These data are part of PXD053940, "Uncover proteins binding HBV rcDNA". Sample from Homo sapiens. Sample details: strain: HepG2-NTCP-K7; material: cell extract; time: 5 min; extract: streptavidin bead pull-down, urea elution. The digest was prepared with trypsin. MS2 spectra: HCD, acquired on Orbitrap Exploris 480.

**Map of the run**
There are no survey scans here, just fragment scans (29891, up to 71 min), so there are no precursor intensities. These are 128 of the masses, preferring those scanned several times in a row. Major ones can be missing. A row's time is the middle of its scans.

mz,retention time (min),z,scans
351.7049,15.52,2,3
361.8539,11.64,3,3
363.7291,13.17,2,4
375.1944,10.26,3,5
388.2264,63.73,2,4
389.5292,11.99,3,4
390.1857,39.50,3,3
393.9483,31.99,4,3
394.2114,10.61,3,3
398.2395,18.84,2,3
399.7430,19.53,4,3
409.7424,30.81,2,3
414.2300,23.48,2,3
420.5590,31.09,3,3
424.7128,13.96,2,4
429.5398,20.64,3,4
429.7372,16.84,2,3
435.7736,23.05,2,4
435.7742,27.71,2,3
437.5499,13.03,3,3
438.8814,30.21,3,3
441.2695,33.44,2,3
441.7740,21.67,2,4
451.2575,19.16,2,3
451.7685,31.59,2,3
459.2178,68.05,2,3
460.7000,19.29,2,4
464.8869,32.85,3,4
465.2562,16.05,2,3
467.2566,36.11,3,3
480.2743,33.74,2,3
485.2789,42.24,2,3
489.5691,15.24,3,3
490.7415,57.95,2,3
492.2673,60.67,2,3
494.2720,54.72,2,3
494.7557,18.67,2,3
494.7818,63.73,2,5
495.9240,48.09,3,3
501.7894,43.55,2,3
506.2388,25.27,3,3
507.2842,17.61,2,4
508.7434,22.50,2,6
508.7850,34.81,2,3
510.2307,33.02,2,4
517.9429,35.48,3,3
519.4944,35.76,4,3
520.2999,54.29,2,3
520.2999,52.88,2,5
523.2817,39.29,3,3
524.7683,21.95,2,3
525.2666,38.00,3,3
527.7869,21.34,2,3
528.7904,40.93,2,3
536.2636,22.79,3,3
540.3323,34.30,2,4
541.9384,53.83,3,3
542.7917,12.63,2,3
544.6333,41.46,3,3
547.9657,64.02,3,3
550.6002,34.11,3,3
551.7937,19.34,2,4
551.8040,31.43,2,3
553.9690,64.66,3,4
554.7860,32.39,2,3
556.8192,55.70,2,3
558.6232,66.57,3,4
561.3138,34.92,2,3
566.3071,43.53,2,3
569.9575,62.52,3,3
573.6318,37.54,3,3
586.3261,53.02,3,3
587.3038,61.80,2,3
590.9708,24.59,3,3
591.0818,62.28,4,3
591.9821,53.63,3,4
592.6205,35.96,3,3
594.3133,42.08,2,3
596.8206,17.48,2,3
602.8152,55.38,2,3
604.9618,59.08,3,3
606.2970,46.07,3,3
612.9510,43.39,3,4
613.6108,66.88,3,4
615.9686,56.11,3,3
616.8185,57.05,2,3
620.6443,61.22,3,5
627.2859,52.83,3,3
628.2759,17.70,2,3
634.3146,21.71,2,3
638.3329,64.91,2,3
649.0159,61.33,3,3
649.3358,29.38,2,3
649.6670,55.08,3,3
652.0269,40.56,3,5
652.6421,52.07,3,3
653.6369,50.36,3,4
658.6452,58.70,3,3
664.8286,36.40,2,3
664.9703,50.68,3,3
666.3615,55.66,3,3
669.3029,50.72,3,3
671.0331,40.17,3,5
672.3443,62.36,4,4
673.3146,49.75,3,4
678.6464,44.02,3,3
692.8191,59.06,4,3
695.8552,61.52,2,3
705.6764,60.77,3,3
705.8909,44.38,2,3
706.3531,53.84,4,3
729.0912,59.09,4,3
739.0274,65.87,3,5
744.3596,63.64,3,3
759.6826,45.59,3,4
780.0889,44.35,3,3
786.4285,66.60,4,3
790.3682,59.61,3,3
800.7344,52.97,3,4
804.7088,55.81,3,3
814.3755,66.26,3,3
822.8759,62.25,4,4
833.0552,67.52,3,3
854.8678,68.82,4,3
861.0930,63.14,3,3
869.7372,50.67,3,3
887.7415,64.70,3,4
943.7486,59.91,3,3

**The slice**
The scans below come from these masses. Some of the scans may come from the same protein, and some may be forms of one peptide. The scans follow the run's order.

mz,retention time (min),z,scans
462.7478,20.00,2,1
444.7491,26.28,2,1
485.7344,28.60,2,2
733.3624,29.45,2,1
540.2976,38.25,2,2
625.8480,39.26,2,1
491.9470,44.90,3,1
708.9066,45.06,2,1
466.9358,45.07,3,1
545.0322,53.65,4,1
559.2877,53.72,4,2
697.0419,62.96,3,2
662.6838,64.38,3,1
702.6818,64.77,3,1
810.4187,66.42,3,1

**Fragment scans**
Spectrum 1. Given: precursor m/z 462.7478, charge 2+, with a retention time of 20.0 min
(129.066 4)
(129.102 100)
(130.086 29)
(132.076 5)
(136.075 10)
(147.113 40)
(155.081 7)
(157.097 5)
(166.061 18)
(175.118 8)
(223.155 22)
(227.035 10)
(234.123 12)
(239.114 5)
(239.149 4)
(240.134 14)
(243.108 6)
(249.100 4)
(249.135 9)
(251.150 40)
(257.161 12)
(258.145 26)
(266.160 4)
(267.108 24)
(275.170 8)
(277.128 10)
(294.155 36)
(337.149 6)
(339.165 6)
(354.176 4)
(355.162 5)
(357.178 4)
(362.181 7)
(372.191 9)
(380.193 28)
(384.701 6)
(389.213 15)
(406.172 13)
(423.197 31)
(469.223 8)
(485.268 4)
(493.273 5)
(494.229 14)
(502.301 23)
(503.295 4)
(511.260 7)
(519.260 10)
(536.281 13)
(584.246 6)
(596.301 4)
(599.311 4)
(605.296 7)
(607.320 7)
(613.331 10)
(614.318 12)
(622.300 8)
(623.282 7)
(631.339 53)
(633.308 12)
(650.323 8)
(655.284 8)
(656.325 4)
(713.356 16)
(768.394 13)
Proposed sequence: (+43.01)-LHELNQK [highly likely]
From: Spectrin alpha chain, non-erythrocytic 1 (SPTAN1, Q13813)
Annotation: 129.102: a1, 130.086: y1-NH3, 147.113: y1, 157.097: b1, 239.114: internal-HE-CO, 243.108: internal-NQ, 249.100: internal-HE-H2O, 257.161: y2-H2O, 258.145: y2-NH3, 266.160: a2, 267.108: internal-HE, 275.170: y2, 294.155: b2, 339.165: internal-ELN-H2O, 357.178: internal-ELN, 362.181: internal-HEL-H2O, 380.193: internal-HEL, 384.701: y6++, 389.213: y3, 423.197: b3, 485.268: y4-NH3, 502.301: y4, 536.281: b4, 613.331: y5-H2O, 614.318: y5-NH3, 631.339: y5, 650.323: b5, 768.394: y6

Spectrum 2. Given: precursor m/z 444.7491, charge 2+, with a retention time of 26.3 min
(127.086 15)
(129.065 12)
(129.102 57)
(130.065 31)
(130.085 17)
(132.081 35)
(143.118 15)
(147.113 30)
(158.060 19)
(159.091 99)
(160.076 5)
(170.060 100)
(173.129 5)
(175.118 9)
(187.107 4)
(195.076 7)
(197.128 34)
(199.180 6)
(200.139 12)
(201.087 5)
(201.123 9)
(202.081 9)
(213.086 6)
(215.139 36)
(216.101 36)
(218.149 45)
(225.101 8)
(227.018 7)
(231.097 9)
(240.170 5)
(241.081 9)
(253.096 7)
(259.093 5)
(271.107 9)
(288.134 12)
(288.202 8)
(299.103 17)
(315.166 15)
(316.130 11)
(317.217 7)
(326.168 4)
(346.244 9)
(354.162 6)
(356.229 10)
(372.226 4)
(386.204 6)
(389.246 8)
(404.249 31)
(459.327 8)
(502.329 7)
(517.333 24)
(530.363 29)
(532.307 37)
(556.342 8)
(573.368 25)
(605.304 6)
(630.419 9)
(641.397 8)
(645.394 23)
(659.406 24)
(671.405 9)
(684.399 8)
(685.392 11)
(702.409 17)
Proposed sequence: WEALK(+43.01)AK [more likely than not]
From: Spectrin alpha chain, non-erythrocytic 1 (SPTAN1, Q13813), if the peptide is right
Annotation: 129.102: y1-H2O, 130.085: y1-NH3, 147.113: y1, 159.091: imm W, 200.139: y2-H2O, 201.123: y2-NH3, 218.149: y2, 288.134: a2, 316.130: b2, 356.229: internal-ALK(+43.01), 372.226: y3-NH3, 389.246: y3, 502.329: y4, 556.342: y5-NH3, 573.368: y5, 684.399: y6-H2O, 685.392: y6-NH3, 702.409: y6

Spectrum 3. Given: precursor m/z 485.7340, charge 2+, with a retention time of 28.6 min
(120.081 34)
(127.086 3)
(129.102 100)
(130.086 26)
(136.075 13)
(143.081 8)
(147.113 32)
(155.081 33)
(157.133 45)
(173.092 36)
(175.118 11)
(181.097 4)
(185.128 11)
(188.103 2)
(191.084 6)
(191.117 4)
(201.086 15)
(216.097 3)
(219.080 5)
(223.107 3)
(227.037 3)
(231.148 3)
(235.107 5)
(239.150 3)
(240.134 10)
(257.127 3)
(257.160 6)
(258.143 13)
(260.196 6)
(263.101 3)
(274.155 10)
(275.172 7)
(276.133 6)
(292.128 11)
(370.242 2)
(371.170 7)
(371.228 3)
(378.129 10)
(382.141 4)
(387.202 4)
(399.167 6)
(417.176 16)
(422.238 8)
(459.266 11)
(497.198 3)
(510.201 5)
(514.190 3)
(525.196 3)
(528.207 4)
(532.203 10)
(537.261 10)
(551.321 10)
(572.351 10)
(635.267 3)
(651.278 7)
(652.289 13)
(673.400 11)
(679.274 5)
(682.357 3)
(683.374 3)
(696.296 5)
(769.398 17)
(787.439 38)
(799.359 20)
Proposed sequence: (+43.01)-KFDDFQK [more likely than not] / K(+43.01)FDDFQK [less likely]
The site of the modification is ambiguous.
From: Spectrin alpha chain, non-erythrocytic 1 (SPTAN1, Q13813)
Annotation for the first candidate: 120.081: imm F, 129.102: y1-H2O, 130.086: y1-NH3, 147.113: y1, 257.160: y2-H2O, 258.143: y2-NH3, 275.172: y2, 378.129: internal-FDD, 417.176: b3-NH3, 422.238: y3, 525.196: internal-FDDF, 532.203: b4-NH3, 537.261: y4, 635.267: y5-NH3, 652.289: y5, 679.274: b5-NH3, 696.296: b5, 799.359: y6

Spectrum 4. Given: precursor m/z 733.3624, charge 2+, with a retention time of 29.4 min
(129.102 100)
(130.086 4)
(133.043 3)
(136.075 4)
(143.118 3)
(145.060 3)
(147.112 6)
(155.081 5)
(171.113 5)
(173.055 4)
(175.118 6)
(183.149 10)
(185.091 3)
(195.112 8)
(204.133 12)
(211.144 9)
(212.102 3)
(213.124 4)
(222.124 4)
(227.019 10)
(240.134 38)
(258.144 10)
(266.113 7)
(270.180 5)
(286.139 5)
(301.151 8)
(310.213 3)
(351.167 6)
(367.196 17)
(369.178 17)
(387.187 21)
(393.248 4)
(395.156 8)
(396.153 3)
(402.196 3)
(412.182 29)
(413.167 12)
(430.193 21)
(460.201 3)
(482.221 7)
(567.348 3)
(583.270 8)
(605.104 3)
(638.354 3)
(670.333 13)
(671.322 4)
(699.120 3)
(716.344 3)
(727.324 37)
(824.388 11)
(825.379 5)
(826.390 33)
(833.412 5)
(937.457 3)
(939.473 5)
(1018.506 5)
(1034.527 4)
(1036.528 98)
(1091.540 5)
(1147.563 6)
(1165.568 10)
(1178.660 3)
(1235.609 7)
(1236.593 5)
Proposed sequence: (+43.01)-EKEPIVGSTDYGK [about even] / EK(+43.01)EPIVGSTDYGK [less likely]
The site of the modification is ambiguous.
From: Spectrin alpha chain, non-erythrocytic 1 (SPTAN1, Q13813)
Annotation for the first candidate: 129.102: y1-H2O, 130.086: y1-NH3, 136.075: imm Y, 145.060: a1, 147.112: y1, 173.055: b1, 183.149: internal-PI-CO, 204.133: y2, 211.144: internal-PI, 240.134: internal-KE-H2O, 258.144: internal-KE, 270.180: internal-IVG, 301.151: b2, 310.213: internal-PIV, 367.196: y3, 402.196: a3, 412.182: b3-H2O, 413.167: b3-NH3, 430.193: b3, 482.221: y4, 583.270: y5, 727.324: y7, 826.390: y8, 939.473: y9, 1018.506: y10-H2O, 1036.528: y10, 1147.563: y11-H2O, 1165.568: y11

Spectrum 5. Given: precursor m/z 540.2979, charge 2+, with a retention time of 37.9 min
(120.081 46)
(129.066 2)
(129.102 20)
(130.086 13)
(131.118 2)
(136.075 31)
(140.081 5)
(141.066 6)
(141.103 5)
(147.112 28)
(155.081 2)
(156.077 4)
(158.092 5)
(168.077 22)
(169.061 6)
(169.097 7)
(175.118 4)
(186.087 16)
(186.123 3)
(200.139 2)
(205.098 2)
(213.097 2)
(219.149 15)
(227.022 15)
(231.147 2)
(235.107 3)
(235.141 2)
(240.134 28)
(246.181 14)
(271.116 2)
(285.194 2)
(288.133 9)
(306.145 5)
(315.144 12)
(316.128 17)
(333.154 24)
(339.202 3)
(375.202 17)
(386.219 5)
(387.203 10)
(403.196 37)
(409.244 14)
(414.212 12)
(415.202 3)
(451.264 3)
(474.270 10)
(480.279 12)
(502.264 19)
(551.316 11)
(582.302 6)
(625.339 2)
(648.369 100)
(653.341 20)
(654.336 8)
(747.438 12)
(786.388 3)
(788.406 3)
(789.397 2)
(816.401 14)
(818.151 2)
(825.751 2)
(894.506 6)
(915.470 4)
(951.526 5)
Proposed sequence: QGFVPAAYVK [almost certain]
From: Spectrin alpha chain, non-erythrocytic 1 (SPTAN1, Q13813)
Annotation: 120.081: imm F, 129.102: y1-H2O, 130.086: y1-NH3, 136.075: imm Y, 141.103: internal-PA-CO, 147.112: y1, 158.092: a2, 168.077: b2-H2O, 169.061: b2-NH3, 169.097: internal-PA, 186.087: b2, 205.098: internal-GF, 235.107: internal-AY, 240.134: internal-PAA, 246.181: y2, 306.145: internal-AAY, 315.144: b3-H2O, 316.128: b3-NH3, 333.154: b3, 339.202: internal-VPAA, 403.196: internal-PAAY, 409.244: y3, 414.212: b4-H2O, 480.279: y4, 502.264: internal-PAAYV, 551.316: y5, 582.302: b6-H2O, 648.369: y6, 653.341: b7-H2O, 747.438: y7, 816.401: b8-H2O, 894.506: y8, 915.470: b9-H2O, 951.526: y9

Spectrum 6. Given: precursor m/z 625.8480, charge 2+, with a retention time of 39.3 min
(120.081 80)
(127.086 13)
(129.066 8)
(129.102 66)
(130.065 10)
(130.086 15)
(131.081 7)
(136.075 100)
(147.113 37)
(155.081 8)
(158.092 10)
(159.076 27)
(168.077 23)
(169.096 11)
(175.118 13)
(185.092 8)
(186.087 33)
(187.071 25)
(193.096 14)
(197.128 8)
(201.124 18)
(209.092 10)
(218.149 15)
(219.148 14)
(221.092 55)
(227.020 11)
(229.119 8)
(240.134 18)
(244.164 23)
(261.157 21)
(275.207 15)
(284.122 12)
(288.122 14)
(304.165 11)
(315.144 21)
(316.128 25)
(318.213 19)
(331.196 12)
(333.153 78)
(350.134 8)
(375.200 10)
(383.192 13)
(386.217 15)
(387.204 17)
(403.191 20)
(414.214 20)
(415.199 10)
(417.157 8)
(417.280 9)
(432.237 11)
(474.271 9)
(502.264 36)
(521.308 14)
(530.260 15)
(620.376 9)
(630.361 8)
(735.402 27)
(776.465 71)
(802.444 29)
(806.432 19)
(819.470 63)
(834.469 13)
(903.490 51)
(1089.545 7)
Against scan 5, this peptide measures about 171.10 Da heavier. Recurring here: scan 5's b2, b3 and y1. Shifted by that mass: scan 5's y2 to 417.280 (y3 here), y6 to 819.470 (y7 here).
Proposed sequence: QGFVPAAYVK(+43.01)K [highly likely]
From: Spectrin alpha chain, non-erythrocytic 1 (SPTAN1, Q13813)
Annotation: 120.081: imm F, 129.102: y1-H2O, 130.086: y1-NH3, 136.075: imm Y, 147.113: y1, 158.092: a2, 168.077: b2-H2O, 169.096: internal-PA, 186.087: b2, 197.128: internal-VP, 240.134: internal-PAA, 304.165: internal-GFV, 315.144: b3-H2O, 316.128: b3-NH3, 318.213: y2, 333.153: b3, 414.214: b4-H2O, 415.199: b4-NH3, 417.280: y3, 502.264: internal-PAAYV, 802.444: y7-NH3, 819.470: y7

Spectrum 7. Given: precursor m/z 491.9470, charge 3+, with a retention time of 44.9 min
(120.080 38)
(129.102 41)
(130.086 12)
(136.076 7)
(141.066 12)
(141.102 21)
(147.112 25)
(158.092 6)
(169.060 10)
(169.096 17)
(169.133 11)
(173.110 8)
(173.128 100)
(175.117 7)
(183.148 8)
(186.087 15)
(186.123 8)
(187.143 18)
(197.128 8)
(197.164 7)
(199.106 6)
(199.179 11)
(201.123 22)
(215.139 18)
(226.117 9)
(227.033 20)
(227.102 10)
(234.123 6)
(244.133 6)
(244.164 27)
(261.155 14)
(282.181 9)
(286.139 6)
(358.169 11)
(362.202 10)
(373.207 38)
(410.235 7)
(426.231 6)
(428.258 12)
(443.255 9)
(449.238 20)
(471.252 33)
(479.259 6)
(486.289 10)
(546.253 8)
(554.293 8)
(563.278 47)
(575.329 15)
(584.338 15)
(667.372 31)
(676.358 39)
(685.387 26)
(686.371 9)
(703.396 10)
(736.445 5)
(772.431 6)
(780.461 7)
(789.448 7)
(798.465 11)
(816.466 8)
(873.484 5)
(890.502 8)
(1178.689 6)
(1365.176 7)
Proposed sequence: (+57.02)-KGDILTLLNSTNK [about even] / K(+57.02)GDILTLLNSTNK [less likely]
The site of the modification is ambiguous.
From: Spectrin alpha chain, non-erythrocytic 1 (SPTAN1, Q13813), if the peptide is right
Annotation for the first candidate: 129.102: y1-H2O, 130.086: y1-NH3, 147.112: y1, 186.123: b1, 226.117: b2-NH3, 244.133: y2-NH3, 261.155: y2, 286.139: internal-GDI, 358.169: b3, 362.202: y3, 449.238: y4, 471.252: b4, 546.253: y5-NH3, 563.278: y5, 584.338: b5, 667.372: b6-H2O, 676.358: y6, 685.387: b6, 780.461: b7-H2O, 789.448: y7, 798.465: b7, 890.502: y8

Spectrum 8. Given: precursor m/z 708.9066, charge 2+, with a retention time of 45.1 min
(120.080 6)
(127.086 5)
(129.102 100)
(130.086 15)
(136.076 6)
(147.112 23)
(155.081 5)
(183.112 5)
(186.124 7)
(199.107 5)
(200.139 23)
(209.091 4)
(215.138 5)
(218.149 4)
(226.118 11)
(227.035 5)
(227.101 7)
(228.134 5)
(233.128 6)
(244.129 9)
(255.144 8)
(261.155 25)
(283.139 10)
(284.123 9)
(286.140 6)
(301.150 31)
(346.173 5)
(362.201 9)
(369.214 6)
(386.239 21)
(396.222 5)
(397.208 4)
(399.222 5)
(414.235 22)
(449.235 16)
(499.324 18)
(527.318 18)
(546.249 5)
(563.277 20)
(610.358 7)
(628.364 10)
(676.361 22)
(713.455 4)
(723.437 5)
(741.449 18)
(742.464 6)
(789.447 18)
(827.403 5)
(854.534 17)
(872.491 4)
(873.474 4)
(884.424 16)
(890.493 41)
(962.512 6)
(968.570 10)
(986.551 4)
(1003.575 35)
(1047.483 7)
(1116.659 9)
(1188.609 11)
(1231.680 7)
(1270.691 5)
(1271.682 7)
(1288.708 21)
Proposed sequence: KGDILTLLNSTNK [almost certain]
From: Spectrin alpha chain, non-erythrocytic 1 (SPTAN1, Q13813)
Annotation: 129.102: y1-H2O, 130.086: y1-NH3, 147.112: y1, 186.124: b2, 200.139: internal-LN-CO, 215.138: internal-LT, 228.134: internal-LN, 244.129: y2-NH3, 261.155: y2, 283.139: b3-H2O, 284.123: b3-NH3, 286.140: internal-GDI, 301.150: b3, 362.201: y3, 386.239: a4, 396.222: b4-H2O, 397.208: b4-NH3, 399.222: internal-GDIL, 414.235: b4, 449.235: y4, 499.324: a5, 527.318: b5, 546.249: y5-NH3, 563.277: y5, 610.358: b6-H2O, 628.364: b6, 676.361: y6, 713.455: a7, 723.437: b7-H2O, 741.449: b7, 789.447: y7, 854.534: b8, 873.474: y8-NH3, 890.493: y8, 968.570: b9, 986.551: y9-NH3, 1003.575: y9, 1116.659: y10, 1231.680: y11, 1270.691: b12, 1271.682: y12-NH3, 1288.708: y12

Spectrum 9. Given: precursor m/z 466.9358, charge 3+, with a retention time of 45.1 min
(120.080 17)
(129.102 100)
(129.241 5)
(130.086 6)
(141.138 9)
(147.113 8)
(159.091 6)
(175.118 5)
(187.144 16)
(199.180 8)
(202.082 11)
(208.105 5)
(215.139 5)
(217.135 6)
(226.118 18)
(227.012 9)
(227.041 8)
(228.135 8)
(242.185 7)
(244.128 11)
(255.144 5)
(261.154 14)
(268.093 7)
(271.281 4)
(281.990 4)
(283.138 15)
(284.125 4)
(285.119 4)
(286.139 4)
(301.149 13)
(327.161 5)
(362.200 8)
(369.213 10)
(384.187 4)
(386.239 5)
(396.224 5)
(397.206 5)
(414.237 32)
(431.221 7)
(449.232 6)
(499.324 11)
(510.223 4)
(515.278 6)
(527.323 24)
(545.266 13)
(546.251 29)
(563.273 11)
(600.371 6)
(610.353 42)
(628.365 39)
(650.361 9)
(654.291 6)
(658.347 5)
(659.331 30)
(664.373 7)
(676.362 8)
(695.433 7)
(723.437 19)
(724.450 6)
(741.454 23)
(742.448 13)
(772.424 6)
Proposed sequence: not identified

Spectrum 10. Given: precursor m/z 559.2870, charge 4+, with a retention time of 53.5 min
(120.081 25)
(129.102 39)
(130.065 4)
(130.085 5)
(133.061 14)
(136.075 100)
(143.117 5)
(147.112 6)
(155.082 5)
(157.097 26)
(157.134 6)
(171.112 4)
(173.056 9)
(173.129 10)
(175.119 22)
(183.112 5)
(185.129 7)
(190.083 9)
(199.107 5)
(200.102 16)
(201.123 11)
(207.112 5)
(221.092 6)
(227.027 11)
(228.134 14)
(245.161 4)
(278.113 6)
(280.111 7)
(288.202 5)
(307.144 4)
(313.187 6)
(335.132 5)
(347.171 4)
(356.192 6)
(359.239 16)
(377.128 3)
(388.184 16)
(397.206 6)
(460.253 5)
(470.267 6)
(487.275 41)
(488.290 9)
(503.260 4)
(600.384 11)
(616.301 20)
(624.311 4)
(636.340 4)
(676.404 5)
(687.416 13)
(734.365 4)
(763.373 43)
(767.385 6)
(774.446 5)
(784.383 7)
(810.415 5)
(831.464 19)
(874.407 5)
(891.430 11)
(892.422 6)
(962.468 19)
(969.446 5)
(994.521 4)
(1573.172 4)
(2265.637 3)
Proposed sequence: KH(+57.02)EALMSDLSAYGSSIQALR [about even] / KHE(+57.02)ALMSDLSAYGSSIQALR [less likely]
The site of the modification is ambiguous.
From: Spectrin alpha chain, non-erythrocytic 1 (SPTAN1, Q13813), if the peptide is right
Annotation for the first candidate: 136.075: imm Y, 175.119: y1, 288.202: y2, 313.187: internal-IQA, 359.239: y3, 470.267: y4-NH3, 600.384: y5, 636.340: b5, 687.416: y6, 734.365: y14++, 767.385: b6, 774.446: y7, 831.464: y8, 874.407: b16++, 969.446: b8, 994.521: y9

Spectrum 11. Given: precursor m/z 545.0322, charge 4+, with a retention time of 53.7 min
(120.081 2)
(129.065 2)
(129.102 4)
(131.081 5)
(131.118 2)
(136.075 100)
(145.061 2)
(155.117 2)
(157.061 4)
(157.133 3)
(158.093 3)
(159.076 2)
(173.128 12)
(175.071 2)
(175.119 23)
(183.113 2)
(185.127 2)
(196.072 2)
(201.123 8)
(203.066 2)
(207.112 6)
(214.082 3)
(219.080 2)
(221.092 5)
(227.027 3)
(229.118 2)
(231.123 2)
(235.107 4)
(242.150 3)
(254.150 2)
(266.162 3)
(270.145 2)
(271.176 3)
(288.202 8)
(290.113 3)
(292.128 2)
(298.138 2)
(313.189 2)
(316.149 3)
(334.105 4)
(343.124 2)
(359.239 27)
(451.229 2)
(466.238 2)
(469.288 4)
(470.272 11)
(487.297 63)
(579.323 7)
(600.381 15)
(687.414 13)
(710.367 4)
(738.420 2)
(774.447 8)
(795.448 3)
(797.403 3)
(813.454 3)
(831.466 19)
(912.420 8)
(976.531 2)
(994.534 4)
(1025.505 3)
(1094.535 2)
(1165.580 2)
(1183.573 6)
Proposed sequence: KHEALMSDLSAYGSSIQALR [almost certain]
From: Spectrin alpha chain, non-erythrocytic 1 (SPTAN1, Q13813)
Annotation: 131.081: internal-SA-CO, 136.075: imm Y, 145.061: internal-GS, 157.061: internal-SS-H2O, 157.133: internal-AL-CO, 158.093: y1-NH3, 159.076: internal-SA, 173.128: internal-LS-CO, 175.071: internal-SS, 175.119: y1, 183.113: internal-LS-H2O, 185.127: internal-AL, 201.123: internal-LS, 203.066: internal-SD, 207.112: internal-AY-CO, 219.080: internal-MS, 221.092: internal-YG, 229.118: internal-DL, 235.107: internal-AY, 242.150: internal-IQ, 266.162: b2, 271.176: y2-NH3, 288.202: y2, 292.128: internal-AYG, 298.138: internal-SDL-H2O, 313.189: internal-IQA, 316.149: internal-SDL, 334.105: internal-MSD, 359.239: y3, 451.229: internal-HEAL, 466.238: b4, 469.288: y4-H2O, 470.272: y4-NH3, 487.297: y4, 579.323: b5, 600.381: y5, 687.414: y6, 710.367: b6, 774.447: y7, 813.454: y8-H2O, 831.466: y8, 912.420: b8, 994.534: y9, 1025.505: b9, 1094.535: b10-H2O, 1183.573: b11

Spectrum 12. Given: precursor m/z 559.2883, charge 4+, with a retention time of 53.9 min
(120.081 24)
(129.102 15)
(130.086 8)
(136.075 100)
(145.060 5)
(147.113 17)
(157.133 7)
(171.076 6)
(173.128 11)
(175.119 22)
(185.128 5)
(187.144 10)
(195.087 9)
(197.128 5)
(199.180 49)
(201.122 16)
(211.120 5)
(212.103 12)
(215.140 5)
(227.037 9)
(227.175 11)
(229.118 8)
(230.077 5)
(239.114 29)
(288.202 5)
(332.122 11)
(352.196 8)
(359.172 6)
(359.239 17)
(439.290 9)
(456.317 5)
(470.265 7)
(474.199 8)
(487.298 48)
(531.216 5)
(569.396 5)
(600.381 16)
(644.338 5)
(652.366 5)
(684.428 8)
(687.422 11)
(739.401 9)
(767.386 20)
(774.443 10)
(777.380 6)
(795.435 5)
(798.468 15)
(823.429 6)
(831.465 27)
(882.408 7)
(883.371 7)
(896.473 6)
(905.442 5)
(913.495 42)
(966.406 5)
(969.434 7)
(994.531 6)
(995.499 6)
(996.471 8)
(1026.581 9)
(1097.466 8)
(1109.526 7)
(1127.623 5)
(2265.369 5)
Proposed sequence: KH(+57.02)EALMSDLSAYGSSIQALR [about even] / KHE(+57.02)ALMSDLSAYGSSIQALR [less likely]
The site of the modification is ambiguous.
From: Spectrin alpha chain, non-erythrocytic 1 (SPTAN1, Q13813), if the peptide is right
Annotation for the first candidate: 136.075: imm Y, 175.119: y1, 288.202: y2, 359.239: y3, 470.265: y4-NH3, 487.298: y4, 600.381: y5, 687.422: y6, 767.386: b6, 774.443: y7, 831.465: y8, 969.434: b8, 994.531: y9

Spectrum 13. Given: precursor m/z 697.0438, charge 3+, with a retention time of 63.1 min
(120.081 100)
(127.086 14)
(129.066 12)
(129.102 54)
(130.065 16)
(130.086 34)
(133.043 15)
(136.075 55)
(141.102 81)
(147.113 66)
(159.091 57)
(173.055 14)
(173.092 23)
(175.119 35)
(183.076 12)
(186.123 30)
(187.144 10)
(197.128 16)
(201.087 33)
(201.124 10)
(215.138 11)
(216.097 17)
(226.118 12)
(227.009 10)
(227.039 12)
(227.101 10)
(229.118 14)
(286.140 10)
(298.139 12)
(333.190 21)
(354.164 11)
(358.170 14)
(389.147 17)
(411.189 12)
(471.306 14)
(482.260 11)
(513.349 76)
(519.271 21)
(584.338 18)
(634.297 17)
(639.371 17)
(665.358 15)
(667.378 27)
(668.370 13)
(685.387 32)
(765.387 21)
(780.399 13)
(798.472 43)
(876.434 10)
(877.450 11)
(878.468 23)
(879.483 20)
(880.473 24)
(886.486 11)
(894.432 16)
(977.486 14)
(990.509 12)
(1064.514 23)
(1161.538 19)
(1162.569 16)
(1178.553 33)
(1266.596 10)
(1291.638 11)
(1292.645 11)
Proposed sequence: (+57.02)-KGDILTLLNSTNKDWWK [more likely than not] / K(+57.02)GDILTLLNSTNKDWWK [less likely]
The site of the modification is ambiguous.
From: Spectrin alpha chain, non-erythrocytic 1 (SPTAN1, Q13813), if the peptide is right
Annotation for the first candidate: 129.102: y1-H2O, 130.086: y1-NH3, 147.113: y1, 159.091: imm W, 186.123: b1, 226.118: b2-NH3, 286.140: internal-GDI, 333.190: y2, 358.170: b3, 519.271: y3, 584.338: b5, 634.297: y4, 667.378: b6-H2O, 685.387: b6, 798.472: b7, 876.434: y6, 977.486: y7, 1064.514: y8, 1161.538: y9-NH3, 1178.553: y9, 1291.638: y10, 1292.645: y10 13C

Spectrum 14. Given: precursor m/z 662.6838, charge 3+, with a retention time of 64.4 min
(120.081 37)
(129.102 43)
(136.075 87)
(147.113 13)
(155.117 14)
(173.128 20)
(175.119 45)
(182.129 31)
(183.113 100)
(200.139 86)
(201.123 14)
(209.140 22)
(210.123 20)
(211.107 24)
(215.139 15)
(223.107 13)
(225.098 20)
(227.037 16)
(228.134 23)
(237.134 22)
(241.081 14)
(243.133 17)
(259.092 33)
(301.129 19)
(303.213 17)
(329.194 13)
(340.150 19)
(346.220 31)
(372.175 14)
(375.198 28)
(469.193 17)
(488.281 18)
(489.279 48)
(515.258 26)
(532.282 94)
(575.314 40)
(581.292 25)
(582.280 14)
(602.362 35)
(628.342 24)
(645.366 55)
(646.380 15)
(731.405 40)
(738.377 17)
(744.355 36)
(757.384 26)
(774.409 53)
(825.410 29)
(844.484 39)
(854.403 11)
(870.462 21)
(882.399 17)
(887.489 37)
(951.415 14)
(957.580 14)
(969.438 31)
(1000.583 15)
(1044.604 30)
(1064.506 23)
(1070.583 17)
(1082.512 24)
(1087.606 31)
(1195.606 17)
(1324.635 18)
Proposed sequence: QVEELYHSLLELGEK(+43.01)R [highly likely]
From: Spectrin alpha chain, non-erythrocytic 1 (SPTAN1, Q13813)
Annotation: 136.075: imm Y, 173.128: internal-SL-CO, 175.119: y1, 183.113: internal-SL-H2O, 200.139: a2, 201.123: internal-SL, 210.123: b2-H2O, 211.107: b2-NH3, 215.139: internal-EL-CO, 225.098: internal-HS, 228.134: b2, 241.081: internal-EE-H2O, 243.133: internal-EL, 259.092: internal-EE, 301.129: internal-YH, 329.194: y2-NH3, 340.150: b3-NH3, 346.220: y2, 372.175: internal-EEL, 469.193: b4-NH3, 515.258: y4-NH3, 532.282: y4, 581.292: b5-H2O, 582.280: b5-NH3, 628.342: y5-NH3, 645.366: y5, 744.355: b6-H2O, 757.384: y6-NH3, 774.409: y6, 870.462: y7-NH3, 882.399: b7-NH3, 887.489: y7, 969.438: b8-NH3, 1000.583: y8, 1070.583: y9-NH3, 1082.512: b9-NH3, 1087.606: y9, 1195.606: b10-NH3, 1324.635: b11-NH3

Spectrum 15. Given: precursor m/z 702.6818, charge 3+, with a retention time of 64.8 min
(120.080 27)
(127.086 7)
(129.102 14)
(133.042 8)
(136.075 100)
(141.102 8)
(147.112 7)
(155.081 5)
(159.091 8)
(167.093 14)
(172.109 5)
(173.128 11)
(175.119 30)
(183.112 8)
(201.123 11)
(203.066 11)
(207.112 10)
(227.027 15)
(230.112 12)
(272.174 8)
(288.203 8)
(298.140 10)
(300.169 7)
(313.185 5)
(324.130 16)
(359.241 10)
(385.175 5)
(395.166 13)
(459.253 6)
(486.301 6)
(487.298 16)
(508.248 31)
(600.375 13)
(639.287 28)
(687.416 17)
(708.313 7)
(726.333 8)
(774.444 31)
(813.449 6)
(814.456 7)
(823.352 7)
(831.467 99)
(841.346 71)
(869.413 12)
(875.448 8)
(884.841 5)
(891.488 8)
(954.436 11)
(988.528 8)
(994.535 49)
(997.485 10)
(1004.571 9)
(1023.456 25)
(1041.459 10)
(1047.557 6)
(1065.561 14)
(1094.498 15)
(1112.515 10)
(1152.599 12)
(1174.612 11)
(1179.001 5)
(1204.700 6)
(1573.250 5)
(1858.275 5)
Proposed sequence: (+57.02)-HEALMSDLSAYGSSIQALR [less likely] / H(+57.02)EALMSDLSAYGSSIQALR [less likely]
The site of the modification is ambiguous.
From: Spectrin alpha chain, non-erythrocytic 1 (SPTAN1, Q13813), if the peptide is right
Annotation for the first candidate: 136.075: imm Y, 167.093: a1, 173.128: internal-LS-CO, 175.119: y1, 183.112: internal-LS-H2O, 201.123: internal-LS, 203.066: internal-SD, 288.203: y2, 313.185: internal-IQA, 324.130: b2, 359.241: y3, 395.166: b3, 487.298: y4, 508.248: b4, 600.375: y5, 639.287: b5, 687.416: y6, 708.313: b6-H2O, 726.333: b6, 774.444: y7, 813.449: y8-H2O, 814.456: y8-NH3, 823.352: b7-H2O, 831.467: y8, 841.346: b7, 954.436: b8, 994.535: y9, 1023.456: b9-H2O, 1041.459: b9, 1047.557: y10-H2O, 1065.561: y10, 1094.498: b10-H2O, 1112.515: b10, 1152.599: y11

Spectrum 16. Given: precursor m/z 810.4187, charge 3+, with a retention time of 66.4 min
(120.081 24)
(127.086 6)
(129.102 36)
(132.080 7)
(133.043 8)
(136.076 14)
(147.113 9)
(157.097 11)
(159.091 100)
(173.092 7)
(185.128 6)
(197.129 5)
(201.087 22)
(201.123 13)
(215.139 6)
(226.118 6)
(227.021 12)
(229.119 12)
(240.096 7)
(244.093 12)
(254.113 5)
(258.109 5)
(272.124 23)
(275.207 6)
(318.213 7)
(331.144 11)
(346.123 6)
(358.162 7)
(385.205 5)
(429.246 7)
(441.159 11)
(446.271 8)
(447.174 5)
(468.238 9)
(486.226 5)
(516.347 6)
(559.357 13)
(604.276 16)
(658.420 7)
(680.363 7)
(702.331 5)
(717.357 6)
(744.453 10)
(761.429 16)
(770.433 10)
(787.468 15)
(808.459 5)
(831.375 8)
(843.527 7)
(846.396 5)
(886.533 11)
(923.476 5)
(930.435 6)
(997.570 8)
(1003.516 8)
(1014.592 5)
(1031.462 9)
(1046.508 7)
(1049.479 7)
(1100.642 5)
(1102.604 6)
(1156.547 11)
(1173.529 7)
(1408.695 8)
Proposed sequence: EAALTSEEVGADLEQVEVLQK(+43.01)K [highly likely]
From: Spectrin alpha chain, non-erythrocytic 1 (SPTAN1, Q13813)
Annotation: 129.102: y1-H2O, 147.113: y1, 173.092: a2, 201.087: b2, 244.093: internal-GAD, 254.113: b3-H2O, 272.124: b3, 318.213: y2, 346.123: internal-SEE, 358.162: internal-EEV, 385.205: b4, 429.246: y3-NH3, 446.271: y3, 447.174: internal-TSEE, 468.238: b5-H2O, 559.357: y4, 658.420: y5, 702.331: b7, 770.433: y6-NH3, 787.468: y6, 831.375: b8, 886.533: y7, 930.435: b9, 997.570: y8-NH3, 1014.592: y8, 1173.529: b12

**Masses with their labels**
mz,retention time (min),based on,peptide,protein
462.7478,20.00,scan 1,(+43.01)-LHELNQK,SPTAN1
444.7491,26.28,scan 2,WEALK(+43.01)AK (uncertain),"SPTAN1, if the peptide is right"
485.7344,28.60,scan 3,(+43.01)-KFDDFQK (site uncertain),SPTAN1
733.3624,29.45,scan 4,(+43.01)-EKEPIVGSTDYGK (site uncertain),SPTAN1
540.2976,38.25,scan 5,QGFVPAAYVK,SPTAN1
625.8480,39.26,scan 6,QGFVPAAYVK(+43.01)K,SPTAN1
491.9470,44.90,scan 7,(+57.02)-KGDILTLLNSTNK (uncertain),"SPTAN1, if the peptide is right"
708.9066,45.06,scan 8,KGDILTLLNSTNK,SPTAN1
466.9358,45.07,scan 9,unlabelled,-
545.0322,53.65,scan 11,KHEALMSDLSAYGSSIQALR,SPTAN1
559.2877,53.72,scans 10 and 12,KH(+57.02)EALMSDLSAYGSSIQALR (uncertain),"SPTAN1, if the peptide is right"
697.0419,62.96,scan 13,(+57.02)-KGDILTLLNSTNKDWWK (uncertain),"SPTAN1, if the peptide is right"
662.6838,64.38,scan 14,QVEELYHSLLELGEK(+43.01)R,SPTAN1
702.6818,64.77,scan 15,(+57.02)-HEALMSDLSAYGSSIQALR (only a guess),"SPTAN1, if the peptide is right"
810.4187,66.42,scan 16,EAALTSEEVGADLEQVEVLQK(+43.01)K,SPTAN1

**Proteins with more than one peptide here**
- Scans 1, 3, 4, 5, 6, 8, 11, 14 and 16: 9 peptides of Spectrin alpha chain, non-erythrocytic 1 (SPTAN1, Q13813). These scans cover residues 865-871, 908-920, 931-950, 990-1002, 1013-1023, 1068-1083 and 1111-1138 of its 2472 residues. Scans 2, 7, 10, 12, 13 and 15 may belong here too.